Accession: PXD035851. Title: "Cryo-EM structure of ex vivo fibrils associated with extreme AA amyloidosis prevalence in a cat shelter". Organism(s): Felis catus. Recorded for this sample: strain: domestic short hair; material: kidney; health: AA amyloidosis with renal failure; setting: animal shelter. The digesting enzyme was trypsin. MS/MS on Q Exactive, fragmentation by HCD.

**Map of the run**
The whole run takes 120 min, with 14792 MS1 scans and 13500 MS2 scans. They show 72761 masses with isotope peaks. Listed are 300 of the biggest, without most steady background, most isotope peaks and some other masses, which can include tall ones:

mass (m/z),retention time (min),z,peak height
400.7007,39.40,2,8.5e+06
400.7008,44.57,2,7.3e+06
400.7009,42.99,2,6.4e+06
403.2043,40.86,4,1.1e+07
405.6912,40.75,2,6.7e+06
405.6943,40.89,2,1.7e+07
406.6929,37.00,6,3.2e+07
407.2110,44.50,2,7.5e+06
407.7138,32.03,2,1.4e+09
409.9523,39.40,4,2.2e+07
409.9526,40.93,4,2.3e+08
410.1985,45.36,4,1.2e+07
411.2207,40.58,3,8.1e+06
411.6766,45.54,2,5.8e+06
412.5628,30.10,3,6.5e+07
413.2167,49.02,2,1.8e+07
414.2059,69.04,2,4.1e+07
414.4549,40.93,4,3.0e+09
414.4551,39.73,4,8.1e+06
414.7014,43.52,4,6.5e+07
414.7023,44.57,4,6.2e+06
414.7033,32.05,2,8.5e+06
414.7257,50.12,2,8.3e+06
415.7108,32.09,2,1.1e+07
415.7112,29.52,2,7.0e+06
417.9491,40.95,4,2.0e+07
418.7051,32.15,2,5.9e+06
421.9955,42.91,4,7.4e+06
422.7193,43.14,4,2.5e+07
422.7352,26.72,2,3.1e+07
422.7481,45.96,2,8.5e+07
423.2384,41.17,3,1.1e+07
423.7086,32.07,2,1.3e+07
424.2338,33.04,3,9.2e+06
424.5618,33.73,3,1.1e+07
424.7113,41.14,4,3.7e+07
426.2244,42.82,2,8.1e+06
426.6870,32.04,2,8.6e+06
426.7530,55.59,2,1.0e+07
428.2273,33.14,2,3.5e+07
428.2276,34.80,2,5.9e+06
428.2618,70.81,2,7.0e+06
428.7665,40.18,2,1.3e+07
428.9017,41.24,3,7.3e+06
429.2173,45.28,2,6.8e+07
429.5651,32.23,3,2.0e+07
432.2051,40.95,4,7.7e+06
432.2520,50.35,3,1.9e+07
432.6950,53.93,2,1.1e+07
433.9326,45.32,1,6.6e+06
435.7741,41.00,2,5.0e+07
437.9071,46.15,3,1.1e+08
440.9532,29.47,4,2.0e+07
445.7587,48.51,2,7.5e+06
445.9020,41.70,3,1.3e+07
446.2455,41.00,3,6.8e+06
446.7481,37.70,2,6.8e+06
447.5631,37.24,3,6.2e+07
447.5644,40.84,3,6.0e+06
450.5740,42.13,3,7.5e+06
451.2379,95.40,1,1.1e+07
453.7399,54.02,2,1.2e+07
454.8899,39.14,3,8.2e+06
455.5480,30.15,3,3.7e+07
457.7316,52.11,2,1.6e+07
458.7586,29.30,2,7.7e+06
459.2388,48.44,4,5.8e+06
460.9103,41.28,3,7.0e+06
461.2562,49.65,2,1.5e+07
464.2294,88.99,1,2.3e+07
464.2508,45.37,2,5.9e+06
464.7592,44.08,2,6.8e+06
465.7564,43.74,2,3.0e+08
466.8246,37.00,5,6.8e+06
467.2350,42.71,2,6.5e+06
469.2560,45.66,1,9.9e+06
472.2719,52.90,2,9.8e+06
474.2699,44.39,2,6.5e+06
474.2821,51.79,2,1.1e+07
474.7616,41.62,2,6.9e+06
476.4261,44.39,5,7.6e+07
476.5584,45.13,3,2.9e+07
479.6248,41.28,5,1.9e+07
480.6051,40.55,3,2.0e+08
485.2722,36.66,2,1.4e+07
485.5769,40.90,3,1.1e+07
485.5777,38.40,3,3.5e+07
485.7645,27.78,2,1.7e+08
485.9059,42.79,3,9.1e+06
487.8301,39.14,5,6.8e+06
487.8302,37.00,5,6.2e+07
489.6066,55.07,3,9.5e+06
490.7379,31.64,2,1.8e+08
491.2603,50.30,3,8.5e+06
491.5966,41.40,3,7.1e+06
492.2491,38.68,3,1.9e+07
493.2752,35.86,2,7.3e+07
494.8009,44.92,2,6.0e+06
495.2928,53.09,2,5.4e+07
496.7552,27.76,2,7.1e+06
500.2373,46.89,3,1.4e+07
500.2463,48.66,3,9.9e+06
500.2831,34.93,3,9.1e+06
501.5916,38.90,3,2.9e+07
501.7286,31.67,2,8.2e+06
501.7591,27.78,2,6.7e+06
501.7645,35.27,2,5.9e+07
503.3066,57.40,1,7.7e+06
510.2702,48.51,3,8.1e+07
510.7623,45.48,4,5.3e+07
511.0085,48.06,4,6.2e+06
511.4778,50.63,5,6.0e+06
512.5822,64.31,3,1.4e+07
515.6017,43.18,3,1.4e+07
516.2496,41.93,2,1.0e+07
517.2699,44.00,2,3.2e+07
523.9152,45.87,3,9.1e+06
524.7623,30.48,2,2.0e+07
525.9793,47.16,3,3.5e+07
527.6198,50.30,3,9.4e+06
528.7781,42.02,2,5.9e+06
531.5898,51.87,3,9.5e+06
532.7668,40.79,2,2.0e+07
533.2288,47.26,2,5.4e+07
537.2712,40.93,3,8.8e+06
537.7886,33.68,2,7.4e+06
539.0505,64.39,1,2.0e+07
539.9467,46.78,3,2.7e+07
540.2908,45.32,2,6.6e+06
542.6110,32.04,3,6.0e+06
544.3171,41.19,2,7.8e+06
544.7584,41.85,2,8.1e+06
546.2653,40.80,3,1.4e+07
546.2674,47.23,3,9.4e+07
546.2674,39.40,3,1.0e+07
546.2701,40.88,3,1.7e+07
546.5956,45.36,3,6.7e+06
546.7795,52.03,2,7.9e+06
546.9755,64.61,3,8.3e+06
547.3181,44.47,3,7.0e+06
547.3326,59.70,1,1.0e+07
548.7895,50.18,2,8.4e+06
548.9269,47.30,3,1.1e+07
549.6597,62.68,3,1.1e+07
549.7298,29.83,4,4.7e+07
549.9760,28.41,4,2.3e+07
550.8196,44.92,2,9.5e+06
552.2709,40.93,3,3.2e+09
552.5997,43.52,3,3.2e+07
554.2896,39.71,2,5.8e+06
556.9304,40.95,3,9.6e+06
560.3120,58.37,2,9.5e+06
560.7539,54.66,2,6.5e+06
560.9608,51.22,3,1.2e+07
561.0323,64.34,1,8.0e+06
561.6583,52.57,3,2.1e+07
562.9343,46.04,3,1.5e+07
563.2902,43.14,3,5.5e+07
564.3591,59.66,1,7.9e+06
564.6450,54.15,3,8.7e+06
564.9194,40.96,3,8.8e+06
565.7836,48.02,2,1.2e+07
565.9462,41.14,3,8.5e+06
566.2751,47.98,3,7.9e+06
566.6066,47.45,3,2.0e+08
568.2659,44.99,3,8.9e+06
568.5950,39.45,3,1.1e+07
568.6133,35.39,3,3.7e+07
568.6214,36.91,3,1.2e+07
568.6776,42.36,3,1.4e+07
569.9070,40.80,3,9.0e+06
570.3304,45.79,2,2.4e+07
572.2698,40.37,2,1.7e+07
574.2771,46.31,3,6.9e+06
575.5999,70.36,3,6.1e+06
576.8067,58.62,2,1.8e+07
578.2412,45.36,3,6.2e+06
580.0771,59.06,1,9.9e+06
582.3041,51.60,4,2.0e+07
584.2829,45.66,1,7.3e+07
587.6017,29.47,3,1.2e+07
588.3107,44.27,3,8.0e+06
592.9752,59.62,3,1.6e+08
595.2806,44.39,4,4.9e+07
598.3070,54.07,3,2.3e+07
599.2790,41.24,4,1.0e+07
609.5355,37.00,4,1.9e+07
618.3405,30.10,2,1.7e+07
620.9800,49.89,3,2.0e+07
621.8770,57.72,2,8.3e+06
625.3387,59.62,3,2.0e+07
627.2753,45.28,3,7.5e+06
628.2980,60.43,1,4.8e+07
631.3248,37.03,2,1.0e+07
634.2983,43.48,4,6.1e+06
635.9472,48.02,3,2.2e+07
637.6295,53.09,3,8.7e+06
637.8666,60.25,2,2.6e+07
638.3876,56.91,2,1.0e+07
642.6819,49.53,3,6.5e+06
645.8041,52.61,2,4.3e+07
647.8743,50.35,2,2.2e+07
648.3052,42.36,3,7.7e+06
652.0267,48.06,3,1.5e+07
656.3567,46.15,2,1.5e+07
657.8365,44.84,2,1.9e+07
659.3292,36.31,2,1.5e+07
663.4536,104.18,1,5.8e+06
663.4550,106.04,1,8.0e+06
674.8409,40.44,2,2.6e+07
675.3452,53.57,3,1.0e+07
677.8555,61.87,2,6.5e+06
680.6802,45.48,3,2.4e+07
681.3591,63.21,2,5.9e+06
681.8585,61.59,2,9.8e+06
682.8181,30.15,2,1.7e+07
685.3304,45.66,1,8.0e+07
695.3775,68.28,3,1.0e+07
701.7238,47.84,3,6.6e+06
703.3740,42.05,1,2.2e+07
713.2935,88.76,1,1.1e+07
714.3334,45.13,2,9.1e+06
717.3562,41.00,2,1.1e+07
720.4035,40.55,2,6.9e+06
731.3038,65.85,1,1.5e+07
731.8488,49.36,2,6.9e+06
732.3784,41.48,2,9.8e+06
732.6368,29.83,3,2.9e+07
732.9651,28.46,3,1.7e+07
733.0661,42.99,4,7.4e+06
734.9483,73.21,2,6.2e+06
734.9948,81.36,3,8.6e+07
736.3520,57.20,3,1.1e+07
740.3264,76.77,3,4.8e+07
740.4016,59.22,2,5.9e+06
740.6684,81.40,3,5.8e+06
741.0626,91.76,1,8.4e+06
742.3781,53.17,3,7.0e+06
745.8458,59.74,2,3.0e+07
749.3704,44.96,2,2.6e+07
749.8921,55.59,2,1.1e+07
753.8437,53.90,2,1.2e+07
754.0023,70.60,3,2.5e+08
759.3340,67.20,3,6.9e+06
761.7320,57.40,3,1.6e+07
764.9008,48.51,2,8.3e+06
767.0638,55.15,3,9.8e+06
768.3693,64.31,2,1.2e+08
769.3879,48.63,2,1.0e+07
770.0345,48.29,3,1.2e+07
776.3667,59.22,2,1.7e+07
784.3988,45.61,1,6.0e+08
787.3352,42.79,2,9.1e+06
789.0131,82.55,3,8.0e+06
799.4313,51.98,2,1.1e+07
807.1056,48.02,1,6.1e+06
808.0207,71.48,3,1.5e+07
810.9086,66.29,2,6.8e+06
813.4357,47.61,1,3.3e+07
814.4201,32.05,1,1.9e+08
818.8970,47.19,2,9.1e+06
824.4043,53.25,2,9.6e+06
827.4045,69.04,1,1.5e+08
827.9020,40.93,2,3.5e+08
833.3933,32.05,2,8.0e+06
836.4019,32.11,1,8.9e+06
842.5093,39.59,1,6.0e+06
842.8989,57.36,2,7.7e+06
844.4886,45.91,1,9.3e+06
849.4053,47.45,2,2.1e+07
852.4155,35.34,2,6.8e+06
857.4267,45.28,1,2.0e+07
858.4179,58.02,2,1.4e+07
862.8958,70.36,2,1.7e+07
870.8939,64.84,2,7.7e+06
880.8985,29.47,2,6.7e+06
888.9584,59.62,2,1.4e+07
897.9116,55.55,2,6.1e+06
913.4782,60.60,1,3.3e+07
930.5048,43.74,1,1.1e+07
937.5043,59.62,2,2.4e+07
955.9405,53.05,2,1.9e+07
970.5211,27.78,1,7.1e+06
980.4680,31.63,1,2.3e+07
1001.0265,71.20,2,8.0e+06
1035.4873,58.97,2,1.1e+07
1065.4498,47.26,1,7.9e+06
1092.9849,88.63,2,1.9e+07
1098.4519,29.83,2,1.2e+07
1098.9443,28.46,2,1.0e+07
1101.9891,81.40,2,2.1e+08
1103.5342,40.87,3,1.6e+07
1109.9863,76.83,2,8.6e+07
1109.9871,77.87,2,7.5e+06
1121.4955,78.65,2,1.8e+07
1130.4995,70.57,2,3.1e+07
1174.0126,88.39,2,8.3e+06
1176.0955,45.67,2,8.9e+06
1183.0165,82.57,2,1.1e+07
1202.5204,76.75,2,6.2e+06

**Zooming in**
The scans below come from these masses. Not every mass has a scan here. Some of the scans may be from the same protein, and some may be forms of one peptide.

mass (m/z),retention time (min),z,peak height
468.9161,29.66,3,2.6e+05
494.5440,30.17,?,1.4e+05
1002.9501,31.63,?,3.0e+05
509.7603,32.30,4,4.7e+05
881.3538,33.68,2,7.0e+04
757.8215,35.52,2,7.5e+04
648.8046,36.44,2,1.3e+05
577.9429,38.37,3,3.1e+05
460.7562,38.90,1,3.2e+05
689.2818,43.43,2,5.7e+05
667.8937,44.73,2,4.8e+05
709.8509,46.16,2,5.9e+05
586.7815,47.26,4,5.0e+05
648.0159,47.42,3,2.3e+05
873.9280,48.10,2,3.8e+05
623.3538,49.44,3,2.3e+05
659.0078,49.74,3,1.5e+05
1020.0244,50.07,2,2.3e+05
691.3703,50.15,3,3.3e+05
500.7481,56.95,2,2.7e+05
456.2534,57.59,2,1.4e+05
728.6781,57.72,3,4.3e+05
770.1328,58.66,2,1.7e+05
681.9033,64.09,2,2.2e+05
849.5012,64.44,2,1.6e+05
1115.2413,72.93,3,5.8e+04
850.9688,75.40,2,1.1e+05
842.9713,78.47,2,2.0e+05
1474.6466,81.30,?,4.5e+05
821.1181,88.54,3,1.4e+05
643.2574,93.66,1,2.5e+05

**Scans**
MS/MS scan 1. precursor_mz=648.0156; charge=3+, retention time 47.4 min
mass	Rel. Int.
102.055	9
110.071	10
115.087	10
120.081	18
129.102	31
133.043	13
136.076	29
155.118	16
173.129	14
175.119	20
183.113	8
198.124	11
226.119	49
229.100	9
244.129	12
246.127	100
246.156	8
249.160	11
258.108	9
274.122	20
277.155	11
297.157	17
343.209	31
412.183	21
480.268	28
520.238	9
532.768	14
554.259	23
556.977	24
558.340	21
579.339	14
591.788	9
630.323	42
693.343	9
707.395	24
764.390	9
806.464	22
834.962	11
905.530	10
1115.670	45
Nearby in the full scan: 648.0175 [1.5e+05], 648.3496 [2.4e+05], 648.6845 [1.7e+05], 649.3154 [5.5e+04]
Putative peptide: C[Carbamidomethyl]LPQADAAPLVVQVHPAR - firm, 99%
Protein: Heparan sulfate proteoglycan 2 (HSPG2, A0ABI8AJ26)
Identified fragments: 175.12: y1, 246.16: y2, 343.21: y3, 480.27: y4, 579.34: y5, 707.40: y6, 806.46: y7, 905.53: y8, 1115.67: y10, 558.34: y10^2, 834.96: y16^2, 556.98: y16^3, 274.12: b2, 133.04: a1, 246.13: a2, 198.12: int. PQ-CO, 226.12: int. PQ, 258.11: int. ADA, 297.16: int. PQA, 412.18: int. PQAD, 554.26: int. PQADAA, 110.07: Imm-H

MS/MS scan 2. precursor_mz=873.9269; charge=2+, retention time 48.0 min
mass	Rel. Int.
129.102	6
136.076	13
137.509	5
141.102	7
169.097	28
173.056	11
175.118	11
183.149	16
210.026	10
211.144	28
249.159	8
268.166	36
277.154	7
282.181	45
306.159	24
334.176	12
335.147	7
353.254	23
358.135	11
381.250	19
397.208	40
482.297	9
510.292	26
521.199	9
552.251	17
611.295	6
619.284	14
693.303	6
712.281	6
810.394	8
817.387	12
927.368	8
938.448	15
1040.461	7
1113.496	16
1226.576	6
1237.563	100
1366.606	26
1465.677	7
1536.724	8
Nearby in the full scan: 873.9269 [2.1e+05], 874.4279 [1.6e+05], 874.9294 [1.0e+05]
Putative peptide: LPAVEPSDQAQYLC[Carbamidomethyl]R - firm, 99%
Protein: Heparan sulfate proteoglycan 2 (HSPG2, A0ABI8AJ26)
Identified fragments: 175.12: y1, 335.15: y2, 611.30: y4, 810.39: y6, 938.45: y7, 1237.56: y10, 619.28: y10^2, 1366.61: y11, 1465.68: y12, 1536.72: y13, 817.39: y14^2, 211.14: b2, 282.18: b3, 381.25: b4, 510.29: b5, 183.15: a2, 353.25: a4, 482.30: a5, 141.10: int. PA-CO, 169.10: int. PA, 249.16: int. YL-CO, 268.17: int. PAV, 277.15: int. YL, 397.21: int. PAVE, 136.08: Imm-Y

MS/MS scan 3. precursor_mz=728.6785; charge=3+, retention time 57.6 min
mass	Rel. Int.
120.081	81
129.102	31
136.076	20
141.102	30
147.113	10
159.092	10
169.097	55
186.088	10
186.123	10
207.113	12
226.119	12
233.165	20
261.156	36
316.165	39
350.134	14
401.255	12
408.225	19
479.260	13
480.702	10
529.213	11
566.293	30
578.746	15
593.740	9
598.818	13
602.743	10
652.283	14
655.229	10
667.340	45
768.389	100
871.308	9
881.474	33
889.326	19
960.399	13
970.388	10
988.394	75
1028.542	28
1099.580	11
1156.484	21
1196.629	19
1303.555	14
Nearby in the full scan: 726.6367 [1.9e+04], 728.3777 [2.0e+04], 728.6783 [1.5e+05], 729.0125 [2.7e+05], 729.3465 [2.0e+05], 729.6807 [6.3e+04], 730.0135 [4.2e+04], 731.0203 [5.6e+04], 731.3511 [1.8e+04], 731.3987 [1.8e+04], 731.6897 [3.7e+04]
Putative peptide: GQDC[Carbamidomethyl]GHSFVPAFITTSAFNK - firm, 99%
Protein: Somatomedin B and thrombospondin type 1 domain containing (SBSPON, A0ABI7W776)
Identified fragments: 147.11: y1, 261.16: y2, 408.23: y3, 479.26: y4, 566.29: y5, 667.34: y6, 768.39: y7, 881.47: y8, 1028.54: y9, 1099.58: y10, 1196.63: y11, 598.82: y11^2, 186.09: b2, 655.23: b6, 889.33: b8, 988.39: b9, 1156.48: b11, 578.75: b11^2, 1303.56: b12, 652.28: b12^2, 129.10: y1-H2O, 871.31: b8-H2O, 970.39: b9-H2O, 960.40: a9, 141.10: int. PA-CO, 169.10: int. PA, 316.17: int. PAF, 120.08: Imm-F

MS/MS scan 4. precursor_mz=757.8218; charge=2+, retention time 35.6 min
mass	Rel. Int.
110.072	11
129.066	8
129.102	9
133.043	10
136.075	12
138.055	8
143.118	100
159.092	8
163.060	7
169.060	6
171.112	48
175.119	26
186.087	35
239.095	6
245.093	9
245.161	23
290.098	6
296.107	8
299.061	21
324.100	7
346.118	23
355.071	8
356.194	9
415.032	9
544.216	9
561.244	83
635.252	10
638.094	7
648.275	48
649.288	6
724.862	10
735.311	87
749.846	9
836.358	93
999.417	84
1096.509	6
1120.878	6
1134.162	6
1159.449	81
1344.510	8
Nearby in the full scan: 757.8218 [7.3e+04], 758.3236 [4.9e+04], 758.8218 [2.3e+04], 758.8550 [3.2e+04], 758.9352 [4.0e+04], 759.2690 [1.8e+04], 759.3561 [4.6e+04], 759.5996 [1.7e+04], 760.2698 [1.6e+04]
Putative peptide: GIGQC[Carbamidomethyl]YTSSPC[Carbamidomethyl]ER - firm, 99%
Protein: Heparan sulfate proteoglycan 2 (HSPG2, A0ABI8AJ26)
Identified fragments: 175.12: y1, 561.24: y4, 648.28: y5, 735.31: y6, 836.36: y7, 999.42: y8, 1159.45: y9, 171.11: b2, 356.19: b4, 544.22: y4-NH3, 635.25: y10-H2O^2, 143.12: a2, 186.09: int. GQ, 296.11: int. C[Carbamidomethyl]Y-CO, 324.10: int. C[Carbamidomethyl]Y, 346.12: int. GQC[Carbamidomethyl], 133.04: Imm-C(cam), 136.08: Imm-Y

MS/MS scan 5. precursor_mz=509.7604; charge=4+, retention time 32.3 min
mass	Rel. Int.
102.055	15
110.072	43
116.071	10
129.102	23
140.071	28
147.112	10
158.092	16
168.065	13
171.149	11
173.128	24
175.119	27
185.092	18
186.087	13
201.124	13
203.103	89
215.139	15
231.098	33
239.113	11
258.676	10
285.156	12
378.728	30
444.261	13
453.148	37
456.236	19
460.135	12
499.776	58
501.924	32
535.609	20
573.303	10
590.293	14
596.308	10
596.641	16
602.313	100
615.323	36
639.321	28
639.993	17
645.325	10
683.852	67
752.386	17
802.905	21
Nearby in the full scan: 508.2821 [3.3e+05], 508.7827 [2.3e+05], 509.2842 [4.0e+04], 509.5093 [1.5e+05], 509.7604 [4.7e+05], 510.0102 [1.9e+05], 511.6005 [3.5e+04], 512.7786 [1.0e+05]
Putative peptide: TESLTHHC[Carbamidomethyl]ALENRPLTR at M+1 - firm, 99%
Protein: Somatomedin B and thrombospondin type 1 domain containing (SBSPON, A0ABI7W776)
Identified fragments: 175.12: y1, 378.73: y6^2, 615.32: y10^2, 683.85: y11^2, 456.24: y11^3, 752.39: y12^2, 501.92: y12^3, 802.91: y13^2, 535.61: y13^3, 573.30: y14^3, 602.31: y15^3, 645.33: y16^3, 231.10: b2, 158.09: y1-NH3, 203.10: a2, 173.13: int. SL-CO, 201.12: int. SL, 215.14: int. LT, 239.11: int. TH, 102.06: Imm-E, 110.07: Imm-H

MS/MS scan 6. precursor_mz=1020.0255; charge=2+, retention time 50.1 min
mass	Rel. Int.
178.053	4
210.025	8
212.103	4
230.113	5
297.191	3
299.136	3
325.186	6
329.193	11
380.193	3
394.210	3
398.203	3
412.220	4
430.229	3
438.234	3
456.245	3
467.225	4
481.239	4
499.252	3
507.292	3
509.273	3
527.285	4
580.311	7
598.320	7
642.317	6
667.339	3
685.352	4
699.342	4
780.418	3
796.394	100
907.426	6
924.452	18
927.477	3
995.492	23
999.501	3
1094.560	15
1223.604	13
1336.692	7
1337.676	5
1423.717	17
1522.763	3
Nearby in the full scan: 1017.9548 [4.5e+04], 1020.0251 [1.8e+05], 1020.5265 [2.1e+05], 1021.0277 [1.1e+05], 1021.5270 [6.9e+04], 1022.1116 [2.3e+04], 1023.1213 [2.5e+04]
Putative peptide: AASISSVSLEVAQPGPSEGPR - firm, 99%
Protein: Heparan sulfate proteoglycan 2 (HSPG2, A0ABI8AJ26)
Identified fragments: 329.19: y3, 642.32: y6, 699.34: y7, 796.39: y8, 924.45: y9, 995.49: y10, 1094.56: y11, 1223.60: y12, 1336.69: y13, 1423.72: y14, 230.11: b3, 430.23: b5, 907.43: y9-NH3, 212.10: b3-H2O, 325.19: b4-H2O, 412.22: b5-H2O, 499.25: b6-H2O, 598.32: b7-H2O, 685.35: b8-H2O, 927.48: b10-H2O, 380.19: int. QPGP

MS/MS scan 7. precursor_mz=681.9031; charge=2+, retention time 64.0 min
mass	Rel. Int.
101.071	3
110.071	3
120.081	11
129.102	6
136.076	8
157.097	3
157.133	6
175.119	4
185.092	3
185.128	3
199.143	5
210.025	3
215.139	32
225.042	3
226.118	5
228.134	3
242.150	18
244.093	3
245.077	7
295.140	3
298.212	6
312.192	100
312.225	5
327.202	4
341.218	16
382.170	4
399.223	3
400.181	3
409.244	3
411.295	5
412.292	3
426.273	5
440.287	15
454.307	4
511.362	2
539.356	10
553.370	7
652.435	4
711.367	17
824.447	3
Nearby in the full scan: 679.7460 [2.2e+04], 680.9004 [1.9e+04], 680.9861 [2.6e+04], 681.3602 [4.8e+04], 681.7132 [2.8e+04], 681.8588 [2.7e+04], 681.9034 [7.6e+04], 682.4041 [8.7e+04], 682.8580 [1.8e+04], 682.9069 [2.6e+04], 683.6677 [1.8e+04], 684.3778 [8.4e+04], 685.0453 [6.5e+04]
Putative peptide: IQVVVLPGASSPPV - firm, 99%
Protein: Heparan sulfate proteoglycan 2 (HSPG2, A0ABI8AJ26)
Identified fragments: 215.14: y2, 312.19: y3, 399.22: y4, 711.37: y8, 824.45: y9, 242.15: b2, 341.22: b3, 440.29: b4, 539.36: b5, 652.44: b6, 412.29: a4, 511.36: a5, 157.10: int. SP-CO, 185.09: int. SP, 199.14: int. VV, 226.12: int. PGA, 228.13: int. QV, 298.21: int. VVV, 327.20: int. QVV, 400.18: int. PGASS, 411.30: int. VVVL, 426.27: int. QVVV, 101.07: Imm-Q

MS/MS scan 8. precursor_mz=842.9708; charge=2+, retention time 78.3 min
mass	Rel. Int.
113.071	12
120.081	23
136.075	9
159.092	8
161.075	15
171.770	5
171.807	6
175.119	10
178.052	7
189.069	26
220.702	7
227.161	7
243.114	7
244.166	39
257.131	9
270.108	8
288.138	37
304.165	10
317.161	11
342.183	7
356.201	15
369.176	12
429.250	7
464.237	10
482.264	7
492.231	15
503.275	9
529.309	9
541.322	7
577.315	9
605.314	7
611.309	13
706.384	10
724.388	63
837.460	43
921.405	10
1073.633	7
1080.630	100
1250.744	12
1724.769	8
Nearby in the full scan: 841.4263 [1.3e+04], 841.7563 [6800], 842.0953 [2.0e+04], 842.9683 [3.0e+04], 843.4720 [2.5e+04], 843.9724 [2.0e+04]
Putative peptide: GMVFGIPDGVLELIPK - good, 90%
Protein: Heparan sulfate proteoglycan 2 (HSPG2, A0ABI8AJ26)
Identified fragments: 244.17: y2, 1080.63: y10, 1250.74: y12, 189.07: b2, 288.14: b3, 492.23: b5, 605.31: b6, 161.08: a2, 577.32: a6, 270.11: int. PDG, 304.17: int. VFG, 369.18: int. PDGV, 482.26: int. PDGVL, 120.08: Imm-F

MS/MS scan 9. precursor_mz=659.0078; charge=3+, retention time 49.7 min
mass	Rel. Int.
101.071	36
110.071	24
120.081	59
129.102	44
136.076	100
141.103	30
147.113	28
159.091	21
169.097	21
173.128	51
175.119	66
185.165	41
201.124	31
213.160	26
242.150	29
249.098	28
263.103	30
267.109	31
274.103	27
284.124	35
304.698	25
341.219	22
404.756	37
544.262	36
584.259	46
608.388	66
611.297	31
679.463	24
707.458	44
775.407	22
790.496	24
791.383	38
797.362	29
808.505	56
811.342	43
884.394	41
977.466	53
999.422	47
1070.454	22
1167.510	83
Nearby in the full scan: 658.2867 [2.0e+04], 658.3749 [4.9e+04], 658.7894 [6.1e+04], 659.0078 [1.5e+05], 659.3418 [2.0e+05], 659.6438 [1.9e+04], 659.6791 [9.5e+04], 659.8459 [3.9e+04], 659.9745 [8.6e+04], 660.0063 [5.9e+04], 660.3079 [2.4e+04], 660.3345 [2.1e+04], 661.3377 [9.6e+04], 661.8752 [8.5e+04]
Putative peptide: LRLPQVTPADSGEYIC[Carbamidomethyl]R - firm, 99%
Protein: Heparan sulfate proteoglycan 2 (HSPG2, A0ABI8AJ26)
Identified fragments: 175.12: y1, 611.30: y4, 797.36: y6, 884.39: y7, 999.42: y8, 1070.45: y9, 1167.51: y10, 584.26: y10^2, 608.39: b5, 304.70: b5^2, 707.46: b6, 808.51: b7, 404.76: b7^2, 790.50: b7-H2O, 679.46: a6, 141.10: int. PA-CO, 169.10: int. PA, 173.13: int. VT-CO, 201.12: int. VT, 274.10: int. ADS, 284.12: int. PAD, 101.07: Imm-Q, 136.08: Imm-Y

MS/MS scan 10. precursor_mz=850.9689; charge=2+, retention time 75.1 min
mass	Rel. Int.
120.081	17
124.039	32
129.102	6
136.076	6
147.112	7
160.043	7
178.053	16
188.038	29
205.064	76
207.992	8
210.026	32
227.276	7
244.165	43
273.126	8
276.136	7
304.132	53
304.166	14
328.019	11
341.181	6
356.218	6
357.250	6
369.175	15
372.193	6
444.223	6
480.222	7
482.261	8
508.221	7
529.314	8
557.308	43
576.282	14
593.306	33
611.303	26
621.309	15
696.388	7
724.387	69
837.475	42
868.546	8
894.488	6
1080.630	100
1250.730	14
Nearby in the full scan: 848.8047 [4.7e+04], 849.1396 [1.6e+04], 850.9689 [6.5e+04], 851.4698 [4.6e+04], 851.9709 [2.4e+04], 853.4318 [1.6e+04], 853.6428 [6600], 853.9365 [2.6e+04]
Compared with scan 8, the neutral mass is about 16.00 Da heavier. Recurring here: scan 8's y2, y10 and y12. Shifted by that mass: scan 8's b2 to 205.06, b3 to 304.13, b5 to 508.22, b6 to 621.31.
Putative peptide: GM[Oxidation]VFGIPDGVLELIPK - firm, 99%
Protein: Heparan sulfate proteoglycan 2 (HSPG2, A0ABI8AJ26)
Identified fragments: 147.11: y1, 244.17: y2, 357.25: y3, 868.55: y8, 1080.63: y10, 1250.73: y12, 205.06: b2, 304.13: b3, 508.22: b5, 621.31: b6, 129.10: y1-H2O, 444.22: b5-CH4SO, 557.31: b6-CH4SO, 276.14: a3, 593.31: a6, 304.17: int. VFG, 356.22: int. LEL, 369.18: int. PDGV, 482.26: int. PDGVL, 611.30: int. PDGVLE, 120.08: Imm-F

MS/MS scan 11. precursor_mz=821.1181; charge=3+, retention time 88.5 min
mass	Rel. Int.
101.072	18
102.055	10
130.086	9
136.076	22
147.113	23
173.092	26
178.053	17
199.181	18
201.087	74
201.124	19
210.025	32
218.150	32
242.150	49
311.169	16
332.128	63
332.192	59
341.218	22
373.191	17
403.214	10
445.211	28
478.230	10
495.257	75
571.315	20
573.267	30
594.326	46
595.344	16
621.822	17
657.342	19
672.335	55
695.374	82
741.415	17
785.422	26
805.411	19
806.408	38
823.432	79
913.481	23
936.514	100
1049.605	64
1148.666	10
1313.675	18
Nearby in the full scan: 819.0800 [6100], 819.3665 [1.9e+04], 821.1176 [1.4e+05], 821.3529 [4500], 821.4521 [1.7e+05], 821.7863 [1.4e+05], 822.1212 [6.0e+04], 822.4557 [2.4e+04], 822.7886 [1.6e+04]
Putative peptide: AEMLQVLQSLEAVLIQTVYNAK - firm, 99%
Protein: Heparan sulfate proteoglycan 2 (HSPG2, A0ABI8AJ26)
Identified fragments: 147.11: y1, 218.15: y2, 332.19: y3, 495.26: y4, 594.33: y5, 695.37: y6, 823.43: y7, 936.51: y8, 1049.61: y9, 1148.67: y10, 201.09: b2, 332.13: b3, 445.21: b4, 573.27: b5, 672.34: b6, 785.42: b7, 913.48: b8, 1313.68: b12, 130.09: y1-NH3, 201.12: y2-NH3, 478.23: y4-NH3, 806.41: y7-NH3, 403.21: y7-H2O^2, 173.09: a2, 242.15: int. LQ, 341.22: int. LQV, 373.19: int. MLQ, 101.07: Imm-Q, 102.06: Imm-E, 136.08: Imm-Y

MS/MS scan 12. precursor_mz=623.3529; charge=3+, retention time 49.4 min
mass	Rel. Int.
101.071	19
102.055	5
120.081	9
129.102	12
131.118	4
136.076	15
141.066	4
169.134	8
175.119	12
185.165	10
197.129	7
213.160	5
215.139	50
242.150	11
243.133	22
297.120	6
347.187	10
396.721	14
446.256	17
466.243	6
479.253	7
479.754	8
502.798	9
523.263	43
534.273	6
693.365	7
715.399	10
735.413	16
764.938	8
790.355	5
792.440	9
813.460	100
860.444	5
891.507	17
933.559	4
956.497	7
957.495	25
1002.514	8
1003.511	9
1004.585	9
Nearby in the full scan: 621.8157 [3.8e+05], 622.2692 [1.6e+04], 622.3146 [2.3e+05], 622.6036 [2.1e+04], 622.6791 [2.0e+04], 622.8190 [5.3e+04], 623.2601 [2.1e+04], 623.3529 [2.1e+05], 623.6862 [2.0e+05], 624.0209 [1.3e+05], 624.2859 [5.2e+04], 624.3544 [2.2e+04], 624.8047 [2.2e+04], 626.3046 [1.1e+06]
Putative peptide: LEPVQRPDVVLVGAGYR - firm, 99%
Protein: Heparan sulfate proteoglycan 2 (HSPG2, A0ABI8AJ26)
Identified fragments: 175.12: y1, 466.24: y4, 523.26: y5, 735.41: y7, 933.56: y9, 715.40: y13^2, 764.94: y14^2, 813.46: y15^2, 243.13: b2, 215.14: a2, 169.13: int. PV-CO, 185.17: int. VL-CO, 197.13: int. PV, 213.16: int. VL, 693.37: int. PVQRPD, 101.07: Imm-Q, 102.06: Imm-E, 136.08: Imm-Y

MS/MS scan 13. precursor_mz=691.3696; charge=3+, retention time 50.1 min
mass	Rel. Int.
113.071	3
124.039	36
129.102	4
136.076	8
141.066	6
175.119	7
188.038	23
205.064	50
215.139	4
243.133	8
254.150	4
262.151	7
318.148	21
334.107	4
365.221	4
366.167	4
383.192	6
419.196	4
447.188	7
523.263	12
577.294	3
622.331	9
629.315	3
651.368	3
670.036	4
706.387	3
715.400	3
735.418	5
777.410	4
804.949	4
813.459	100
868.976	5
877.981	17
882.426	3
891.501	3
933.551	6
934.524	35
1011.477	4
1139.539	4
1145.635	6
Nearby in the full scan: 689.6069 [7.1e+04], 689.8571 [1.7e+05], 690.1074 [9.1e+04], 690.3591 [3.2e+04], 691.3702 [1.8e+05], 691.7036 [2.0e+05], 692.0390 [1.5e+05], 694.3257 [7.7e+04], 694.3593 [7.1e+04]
Compared with scan 12, the neutral mass is about 204.05 Da heavier. The peaks in common include that scan's y1, y5, y7, y9, y13^2 and y15^2. Moved by the same mass: scan 12's b2 to 447.19 (b4 here).
Putative peptide: GM[Oxidation]LEPVQRPDVVLVGAGYR - firm, 99%
Protein: Heparan sulfate proteoglycan 2 (HSPG2, A0ABI8AJ26)
Identified fragments: 175.12: y1, 523.26: y5, 622.33: y6, 735.42: y7, 933.55: y9, 1145.64: y11, 651.37: y12^2, 715.40: y13^2, 813.46: y15^2, 877.98: y16^2, 934.52: y17^2, 205.06: b2, 318.15: b3, 447.19: b4, 706.39: y13-H2O^2, 804.95: y15-NH3^2, 868.98: y16-H2O^2, 141.07: b2-CH4SO, 254.15: b3-CH4SO, 383.19: b4-CH4SO, 419.20: a4, 670.04: parent-CH4SO^3, 215.14: int. LE-CO, 243.13: int. LE, 136.08: Imm-Y

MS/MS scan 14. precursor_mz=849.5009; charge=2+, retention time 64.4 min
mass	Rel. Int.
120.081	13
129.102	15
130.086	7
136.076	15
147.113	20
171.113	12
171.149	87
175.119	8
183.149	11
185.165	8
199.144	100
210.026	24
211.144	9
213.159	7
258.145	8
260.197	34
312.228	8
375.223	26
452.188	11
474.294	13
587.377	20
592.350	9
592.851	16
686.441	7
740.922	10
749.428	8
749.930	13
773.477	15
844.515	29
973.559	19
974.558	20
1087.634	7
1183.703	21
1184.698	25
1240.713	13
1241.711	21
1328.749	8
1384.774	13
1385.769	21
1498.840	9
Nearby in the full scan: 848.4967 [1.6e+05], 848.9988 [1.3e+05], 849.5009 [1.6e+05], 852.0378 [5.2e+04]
Putative peptide: VVLGSGPLEASVLVDIK at M+2 - firm, 99%
Protein: Heparan sulfate proteoglycan 2 (HSPG2, A0ABI8AJ26)
Identified fragments: 147.11: y1, 260.20: y2, 375.22: y3, 474.29: y4, 587.38: y5, 686.44: y6, 773.48: y7, 844.52: y8, 973.56: y9, 1183.70: y11, 592.35: y11^2, 1240.71: y12, 1384.77: y14, 749.43: y15^2, 199.14: b2, 312.23: b3, 129.10: y1-H2O, 130.09: y1-NH3, 740.92: y15-NH3^2, 171.15: a2, 171.11: int. LG, 183.15: int. PL-CO, 185.17: int. VL-CO, 211.14: int. PL, 213.16: int. VL, 258.15: int. LGS, 592.85: y11^2 isotope, 749.93: y15^2 isotope, 974.56: y9 isotope, 1184.70: y11 isotope, 1241.71: y12 isotope, 1385.77: y14 isotope

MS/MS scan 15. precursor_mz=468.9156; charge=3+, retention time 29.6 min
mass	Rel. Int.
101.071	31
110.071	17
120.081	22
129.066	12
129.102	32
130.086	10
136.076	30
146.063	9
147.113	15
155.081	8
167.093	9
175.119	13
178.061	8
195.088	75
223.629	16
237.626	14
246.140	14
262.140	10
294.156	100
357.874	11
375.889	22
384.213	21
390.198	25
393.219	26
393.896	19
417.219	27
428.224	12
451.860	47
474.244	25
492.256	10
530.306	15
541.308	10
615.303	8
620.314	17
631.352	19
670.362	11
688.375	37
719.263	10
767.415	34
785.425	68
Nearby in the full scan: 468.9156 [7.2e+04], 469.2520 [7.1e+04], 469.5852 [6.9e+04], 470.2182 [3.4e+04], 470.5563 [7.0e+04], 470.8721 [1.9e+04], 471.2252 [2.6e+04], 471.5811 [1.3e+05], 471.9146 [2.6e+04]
Putative peptide: GHVPTQPGTLNQR - firm, 99%
Protein: Heparan sulfate proteoglycan 2 (HSPG2, A0ABI8AJ26)
Identified fragments: 175.12: y1, 417.22: y3, 530.31: y4, 631.35: y5, 688.38: y6, 785.43: y7, 393.22: y7^2, 195.09: b2, 294.16: b3, 492.26: b5, 620.31: b6, 670.36: y6-H2O, 767.42: y7-H2O, 384.21: y7-H2O^2, 474.24: b5-H2O, 237.63: b5-H2O^2, 167.09: a2, 155.08: int. PG, 101.07: Imm-Q, 110.07: Imm-H

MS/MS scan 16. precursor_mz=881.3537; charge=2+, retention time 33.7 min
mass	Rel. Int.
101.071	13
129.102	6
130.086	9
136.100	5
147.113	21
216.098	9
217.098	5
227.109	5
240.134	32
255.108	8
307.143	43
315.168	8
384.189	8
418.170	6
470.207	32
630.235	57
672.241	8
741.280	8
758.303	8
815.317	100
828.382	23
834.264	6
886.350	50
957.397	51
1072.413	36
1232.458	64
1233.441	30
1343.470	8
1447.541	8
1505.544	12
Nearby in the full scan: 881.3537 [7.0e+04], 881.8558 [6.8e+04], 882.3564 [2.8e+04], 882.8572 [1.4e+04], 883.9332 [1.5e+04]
Putative peptide: GSIGSQC[Carbamidomethyl]DAAGQC[Carbamidomethyl]YC[Carbamidomethyl]K - firm, 99%
Protein: Heparan sulfate proteoglycan 2 (HSPG2, A0ABI8AJ26)
Identified fragments: 147.11: y1, 307.14: y2, 470.21: y3, 630.24: y4, 758.30: y5, 815.32: y6, 886.35: y7, 957.40: y8, 1072.41: y9, 1232.46: y10, 1447.54: y12, 315.17: b4, 129.10: y1-H2O, 130.09: y1-NH3, 741.28: y5-NH3, 1343.47: y11-NH3, 672.24: y11-NH3^2, 240.13: b3-H2O, 384.19: b5-H2O, 216.10: int. SQ, 101.07: Imm-Q

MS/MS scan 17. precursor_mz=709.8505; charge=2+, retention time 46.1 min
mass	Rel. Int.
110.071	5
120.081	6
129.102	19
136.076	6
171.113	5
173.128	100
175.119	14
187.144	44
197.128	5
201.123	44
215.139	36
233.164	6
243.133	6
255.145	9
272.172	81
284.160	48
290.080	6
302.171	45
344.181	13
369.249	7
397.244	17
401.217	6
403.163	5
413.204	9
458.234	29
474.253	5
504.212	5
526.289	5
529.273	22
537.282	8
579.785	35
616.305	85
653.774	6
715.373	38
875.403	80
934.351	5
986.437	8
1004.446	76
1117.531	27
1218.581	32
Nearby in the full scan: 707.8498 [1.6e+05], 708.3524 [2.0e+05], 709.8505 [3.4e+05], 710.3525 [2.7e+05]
Putative peptide: SITLEC[Carbamidomethyl]VSAGEPR - firm, 99%
Protein: Heparan sulfate proteoglycan 2 (HSPG2, A0ABI8AJ26)
Identified fragments: 175.12: y1, 272.17: y2, 401.22: y3, 458.23: y4, 529.27: y5, 616.31: y6, 715.37: y7, 875.40: y8, 1004.45: y9, 1117.53: y10, 1218.58: y11, 201.12: b2, 302.17: b3, 255.15: y2-NH3, 986.44: y9-H2O, 284.16: b3-H2O, 397.24: b4-H2O, 526.29: b5-H2O, 173.13: a2, 187.14: int. IT-CO, 197.13: int. IT-H2O, 215.14: int. IT, 243.13: int. LE, 290.08: int. EC[Carbamidomethyl], 344.18: int. TLE, 403.16: int. LEC[Carbamidomethyl], 504.21: int. TLEC[Carbamidomethyl]

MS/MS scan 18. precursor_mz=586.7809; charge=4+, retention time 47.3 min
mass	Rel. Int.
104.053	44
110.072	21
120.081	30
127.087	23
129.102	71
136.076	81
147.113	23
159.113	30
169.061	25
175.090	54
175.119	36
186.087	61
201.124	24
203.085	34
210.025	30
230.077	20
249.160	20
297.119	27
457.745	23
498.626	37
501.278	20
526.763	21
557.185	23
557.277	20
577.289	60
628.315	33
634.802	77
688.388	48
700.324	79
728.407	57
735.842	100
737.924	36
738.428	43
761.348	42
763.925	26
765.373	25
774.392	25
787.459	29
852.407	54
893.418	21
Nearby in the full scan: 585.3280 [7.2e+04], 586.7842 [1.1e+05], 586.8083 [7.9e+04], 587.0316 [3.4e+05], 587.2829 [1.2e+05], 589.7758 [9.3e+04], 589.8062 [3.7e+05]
Putative peptide: MASVGLSDIAMDTTVSHATSHGR - firm, 99%
Protein: Heparan sulfate proteoglycan 2 (HSPG2, A0ABI8AJ26)
Identified fragments: 175.12: y1, 557.28: y5, 628.32: y6, 765.37: y7, 852.41: y8, 526.76: y10^2, 577.29: y11^2, 634.80: y12^2, 700.32: y13^2, 735.84: y14^2, 893.42: y17^2, 203.09: b2, 761.35: b8, 175.09: a2, 201.12: int. LS, 104.05: Imm-M, 110.07: Imm-H

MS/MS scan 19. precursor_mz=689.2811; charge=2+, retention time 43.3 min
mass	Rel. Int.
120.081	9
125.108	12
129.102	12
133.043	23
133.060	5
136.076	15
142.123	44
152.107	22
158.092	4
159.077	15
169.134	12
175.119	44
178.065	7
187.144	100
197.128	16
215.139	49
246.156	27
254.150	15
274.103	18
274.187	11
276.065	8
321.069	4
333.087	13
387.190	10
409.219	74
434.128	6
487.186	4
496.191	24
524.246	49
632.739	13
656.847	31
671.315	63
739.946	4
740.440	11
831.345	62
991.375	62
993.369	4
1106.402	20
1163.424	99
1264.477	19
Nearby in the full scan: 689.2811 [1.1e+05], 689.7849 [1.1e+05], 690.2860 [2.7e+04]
Putative peptide: LTGDC[Carbamidomethyl]C[Carbamidomethyl]FDYAR - firm, 99%
Protein: Somatomedin B and thrombospondin type 1 domain containing (SBSPON, A0ABI7W776)
Identified fragments: 175.12: y1, 246.16: y2, 409.22: y3, 524.25: y4, 671.32: y5, 831.35: y6, 991.38: y7, 496.19: y7^2, 1106.40: y8, 1163.42: y9, 1264.48: y10, 632.74: y10^2, 215.14: b2, 387.19: b4, 158.09: y1-NH3, 487.19: y7-H2O^2, 197.13: b2-H2O, 254.15: b3-H2O, 187.14: a2, 159.08: int. TG, 274.10: int. TGD, 276.07: int. DC[Carbamidomethyl], 321.07: int. C[Carbamidomethyl]C[Carbamidomethyl], 333.09: int. GDC[Carbamidomethyl], 120.08: Imm-F, 133.04: Imm-C(cam), 136.08: Imm-Y

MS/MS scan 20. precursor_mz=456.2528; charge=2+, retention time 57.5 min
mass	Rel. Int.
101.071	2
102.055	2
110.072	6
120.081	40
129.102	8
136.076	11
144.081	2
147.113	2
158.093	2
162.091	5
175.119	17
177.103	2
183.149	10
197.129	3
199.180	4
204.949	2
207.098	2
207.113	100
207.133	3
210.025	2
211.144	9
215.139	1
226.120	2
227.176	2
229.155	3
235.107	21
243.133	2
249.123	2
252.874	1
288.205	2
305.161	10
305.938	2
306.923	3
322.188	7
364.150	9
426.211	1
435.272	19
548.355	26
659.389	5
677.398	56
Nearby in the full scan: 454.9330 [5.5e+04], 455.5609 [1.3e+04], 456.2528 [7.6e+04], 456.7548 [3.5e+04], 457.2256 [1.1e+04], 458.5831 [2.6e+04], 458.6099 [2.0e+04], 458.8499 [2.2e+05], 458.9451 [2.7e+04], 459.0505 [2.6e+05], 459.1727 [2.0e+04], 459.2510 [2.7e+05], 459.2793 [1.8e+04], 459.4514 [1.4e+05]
Putative peptide: SFEIIFR - firm, 99%
Protein: Heparan sulfate proteoglycan 2 (HSPG2, A0ABI8AJ26)
Identified fragments: 175.12: y1, 322.19: y2, 435.27: y3, 548.36: y4, 677.40: y5, 235.11: b2, 364.15: b3, 158.09: y1-NH3, 305.16: y2-NH3, 659.39: y5-H2O, 207.11: a2, 199.18: int. II-CO, 215.14: int. EI-CO, 227.18: int. II, 243.13: int. EI, 102.06: Imm-E, 120.08: Imm-F

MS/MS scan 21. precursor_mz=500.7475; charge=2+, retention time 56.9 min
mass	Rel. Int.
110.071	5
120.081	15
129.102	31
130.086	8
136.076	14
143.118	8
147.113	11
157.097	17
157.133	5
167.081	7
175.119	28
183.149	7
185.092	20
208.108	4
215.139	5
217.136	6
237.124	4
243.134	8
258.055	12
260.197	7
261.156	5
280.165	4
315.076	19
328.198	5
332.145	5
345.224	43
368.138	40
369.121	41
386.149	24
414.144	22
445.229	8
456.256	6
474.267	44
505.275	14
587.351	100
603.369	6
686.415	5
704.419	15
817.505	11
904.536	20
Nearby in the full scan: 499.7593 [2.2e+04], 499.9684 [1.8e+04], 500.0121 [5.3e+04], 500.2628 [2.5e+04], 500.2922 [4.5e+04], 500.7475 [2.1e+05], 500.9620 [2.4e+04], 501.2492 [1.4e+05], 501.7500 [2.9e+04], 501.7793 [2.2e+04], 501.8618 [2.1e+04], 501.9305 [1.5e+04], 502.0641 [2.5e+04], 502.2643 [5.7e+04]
Putative peptide: not identified

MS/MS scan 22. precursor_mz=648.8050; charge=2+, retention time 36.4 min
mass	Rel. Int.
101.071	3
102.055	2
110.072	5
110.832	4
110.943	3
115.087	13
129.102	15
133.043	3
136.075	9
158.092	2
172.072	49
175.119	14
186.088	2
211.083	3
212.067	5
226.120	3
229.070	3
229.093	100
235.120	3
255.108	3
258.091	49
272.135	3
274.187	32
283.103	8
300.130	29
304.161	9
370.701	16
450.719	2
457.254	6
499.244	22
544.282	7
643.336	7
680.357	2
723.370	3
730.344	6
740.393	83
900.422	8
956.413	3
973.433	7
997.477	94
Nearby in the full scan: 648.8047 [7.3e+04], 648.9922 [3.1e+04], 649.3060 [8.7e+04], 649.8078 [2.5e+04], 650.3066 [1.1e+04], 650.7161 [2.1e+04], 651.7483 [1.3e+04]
Putative peptide: NGGAPC[Carbamidomethyl]PPLEER - firm, 99%
Protein: Somatomedin B and thrombospondin type 1 domain containing (SBSPON, A0ABI7W776)
Identified fragments: 175.12: y1, 304.16: y2, 643.34: y5, 740.39: y6, 370.70: y6^2, 900.42: y7, 450.72: y7^2, 997.48: y8, 499.24: y8^2, 172.07: b2, 229.09: b3, 300.13: b4, 158.09: y1-NH3, 723.37: y6-NH3, 211.08: b3-H2O, 212.07: b3-NH3, 283.10: b4-NH3, 272.14: a4, 186.09: int. GGA, 226.12: int. GAP, 258.09: int. PC[Carbamidomethyl], 102.06: Imm-E, 133.04: Imm-C(cam)

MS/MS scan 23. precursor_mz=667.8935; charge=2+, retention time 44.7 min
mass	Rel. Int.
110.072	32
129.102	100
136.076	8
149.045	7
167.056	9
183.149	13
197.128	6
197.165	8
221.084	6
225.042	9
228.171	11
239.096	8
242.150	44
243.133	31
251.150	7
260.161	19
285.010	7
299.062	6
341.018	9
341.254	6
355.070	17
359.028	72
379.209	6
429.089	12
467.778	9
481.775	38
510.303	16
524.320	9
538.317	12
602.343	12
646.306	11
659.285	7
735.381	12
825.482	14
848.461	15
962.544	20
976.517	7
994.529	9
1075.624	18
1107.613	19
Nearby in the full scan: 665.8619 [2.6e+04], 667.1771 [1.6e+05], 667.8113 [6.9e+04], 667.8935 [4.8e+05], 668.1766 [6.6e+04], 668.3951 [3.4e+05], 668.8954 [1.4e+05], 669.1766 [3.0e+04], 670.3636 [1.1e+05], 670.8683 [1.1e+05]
Putative peptide: KVLVRHPSGWR - tentative, 60% or something else - tentative, 40%
Protein: Phospholipase A2 (PLA2G2F, A0ABI7ZFQ8), if the peptide is right
Identified fragments: 994.53: y8, 1107.61: y9, 228.17: b2, 341.25: b3, 976.52: y8-H2O, 110.07: Imm-H

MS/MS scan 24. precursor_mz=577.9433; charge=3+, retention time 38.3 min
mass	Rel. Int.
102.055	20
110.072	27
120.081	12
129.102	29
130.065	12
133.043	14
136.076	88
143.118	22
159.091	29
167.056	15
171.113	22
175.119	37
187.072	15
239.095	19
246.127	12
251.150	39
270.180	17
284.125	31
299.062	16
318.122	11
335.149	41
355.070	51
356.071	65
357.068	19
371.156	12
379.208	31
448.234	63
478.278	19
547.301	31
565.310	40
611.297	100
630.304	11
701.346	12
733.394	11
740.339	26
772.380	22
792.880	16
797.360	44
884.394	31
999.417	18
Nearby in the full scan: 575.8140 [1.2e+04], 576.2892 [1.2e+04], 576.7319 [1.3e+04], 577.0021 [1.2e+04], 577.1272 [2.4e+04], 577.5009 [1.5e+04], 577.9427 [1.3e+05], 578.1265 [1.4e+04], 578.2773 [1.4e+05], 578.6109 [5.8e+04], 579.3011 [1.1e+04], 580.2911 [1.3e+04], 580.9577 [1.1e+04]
Putative peptide: LHQVSPADSGEYIC[Carbamidomethyl]R - firm, 99%
Protein: Heparan sulfate proteoglycan 2 (HSPG2, A0ABI8AJ26)
Identified fragments: 175.12: y1, 335.15: y2, 448.23: y3, 611.30: y4, 740.34: y5, 797.36: y6, 884.39: y7, 999.42: y8, 251.15: b2, 379.21: b3, 478.28: b4, 565.31: b5, 733.39: b7, 318.12: y2-NH3, 547.30: b5-H2O, 187.07: int. AD, 284.13: int. PAD, 371.16: int. SPAD, 102.06: Imm-E, 110.07: Imm-H, 133.04: Imm-C(cam), 136.08: Imm-Y

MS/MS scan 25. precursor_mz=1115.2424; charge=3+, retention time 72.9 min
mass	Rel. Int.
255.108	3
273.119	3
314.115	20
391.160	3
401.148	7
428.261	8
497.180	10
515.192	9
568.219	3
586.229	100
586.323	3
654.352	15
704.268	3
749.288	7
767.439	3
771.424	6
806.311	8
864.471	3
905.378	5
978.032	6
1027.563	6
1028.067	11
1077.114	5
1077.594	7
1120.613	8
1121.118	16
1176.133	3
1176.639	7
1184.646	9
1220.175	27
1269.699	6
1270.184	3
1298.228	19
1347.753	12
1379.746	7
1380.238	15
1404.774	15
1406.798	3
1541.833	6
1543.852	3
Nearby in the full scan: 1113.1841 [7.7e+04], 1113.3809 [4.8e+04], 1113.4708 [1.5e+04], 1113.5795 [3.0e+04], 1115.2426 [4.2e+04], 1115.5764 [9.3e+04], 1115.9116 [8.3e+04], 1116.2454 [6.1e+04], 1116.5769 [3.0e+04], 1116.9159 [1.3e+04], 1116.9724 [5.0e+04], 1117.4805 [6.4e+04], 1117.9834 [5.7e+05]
Putative peptide: C[Pyro-carbamidomethyl]VASNAYGVAQSVVNLSVHGPPTVSVLPEGPVR - fair, 70% or something else - speculative, 30%
Protein: Heparan sulfate proteoglycan 2 (HSPG2, A0ABI8AJ26), if the peptide is right
Identified fragments: 428.26: y4, 654.35: y6, 767.44: y7, 1347.75: y13, 1404.77: y14, 1541.83: y15, 771.42: y15^2, 864.47: y17^2, 978.03: y19^2, 1027.56: y20^2, 1077.11: y21^2, 1120.61: y22^2, 1184.65: y23^2, 1220.18: y24^2, 1269.70: y25^2, 1298.23: y26^2, 1379.75: y27^2, 314.12: b3, 401.15: b4, 515.19: b5, 586.23: b6, 749.29: b7, 806.31: b8, 905.38: b9, 1176.13: y23-NH3^2, 497.18: b5-H2O, 568.22: b6-H2O, 255.11: int. ASN-H2O, 273.12: int. ASN, 1028.07: y20^2 isotope, 1121.12: y22^2 isotope, 1176.64: y23-NH3^2 isotope, 1380.24: y27^2 isotope

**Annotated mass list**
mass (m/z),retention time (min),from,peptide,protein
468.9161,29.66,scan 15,GHVPTQPGTLNQR,HSPG2
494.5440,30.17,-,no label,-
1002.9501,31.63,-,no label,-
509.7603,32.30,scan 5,TESLTHHC[Carbamidomethyl]ALENRPLTR at M+1,SBSPON
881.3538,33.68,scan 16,GSIGSQC[Carbamidomethyl]DAAGQC[Carbamidomethyl]YC[Carbamidomethyl]K,HSPG2
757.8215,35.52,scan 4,GIGQC[Carbamidomethyl]YTSSPC[Carbamidomethyl]ER,HSPG2
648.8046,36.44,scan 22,NGGAPC[Carbamidomethyl]PPLEER,SBSPON
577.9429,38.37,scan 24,LHQVSPADSGEYIC[Carbamidomethyl]R,HSPG2
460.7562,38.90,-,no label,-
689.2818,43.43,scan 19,LTGDC[Carbamidomethyl]C[Carbamidomethyl]FDYAR,SBSPON
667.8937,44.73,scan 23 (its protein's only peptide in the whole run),KVLVRHPSGWR (uncertain),"PLA2G2F, if the peptide is right (rests on one peptide)"
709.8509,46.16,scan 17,SITLEC[Carbamidomethyl]VSAGEPR,HSPG2
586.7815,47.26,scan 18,MASVGLSDIAMDTTVSHATSHGR,HSPG2
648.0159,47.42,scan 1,C[Carbamidomethyl]LPQADAAPLVVQVHPAR,HSPG2
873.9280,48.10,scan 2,LPAVEPSDQAQYLC[Carbamidomethyl]R,HSPG2
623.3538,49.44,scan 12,LEPVQRPDVVLVGAGYR,HSPG2
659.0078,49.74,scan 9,LRLPQVTPADSGEYIC[Carbamidomethyl]R,HSPG2
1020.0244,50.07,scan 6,AASISSVSLEVAQPGPSEGPR,HSPG2
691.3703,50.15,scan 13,GM[Oxidation]LEPVQRPDVVLVGAGYR,HSPG2
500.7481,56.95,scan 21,no label,-
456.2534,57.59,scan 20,SFEIIFR,HSPG2
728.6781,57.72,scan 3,GQDC[Carbamidomethyl]GHSFVPAFITTSAFNK,SBSPON
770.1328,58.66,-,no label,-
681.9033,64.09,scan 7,IQVVVLPGASSPPV,HSPG2
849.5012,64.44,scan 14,VVLGSGPLEASVLVDIK at M+2,HSPG2
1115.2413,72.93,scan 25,C[Pyro-carbamidomethyl]VASNAYGVAQSVVNLSVHGPPTVSVLPEGPVR (uncertain),"HSPG2, if the peptide is right"
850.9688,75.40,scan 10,GM[Oxidation]VFGIPDGVLELIPK,HSPG2
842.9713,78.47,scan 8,GMVFGIPDGVLELIPK,HSPG2
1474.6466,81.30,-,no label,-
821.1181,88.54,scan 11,AEMLQVLQSLEAVLIQTVYNAK,HSPG2
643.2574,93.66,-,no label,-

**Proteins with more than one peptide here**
- Scans 1, 2, 4, 6, 7, 8, 9, 10, 11, 12, 13, 14, 15, 16, 17, 18, 20 and 24: 17 peptides of Heparan sulfate proteoglycan 2 (HSPG2, A0ABI8AJ26). These scans cover residues 481-496, 620-638, 643-655, 675-719, 1276-1291, 1453-1459, 1498-1518, 1663-1680, 1915-1929, 2033-2046, 2204-2235, 2494-2510, 3135-3147 and 4109-4121 of its 4402 residues. Scan 25 may belong here too.
- Scans 3, 5, 19 and 22: 4 peptides of Somatomedin B and thrombospondin type 1 domain containing (SBSPON, A0ABI7W776). These scans cover residues 58-68, 118-129, 140-159 and 185-201 of its 275 residues.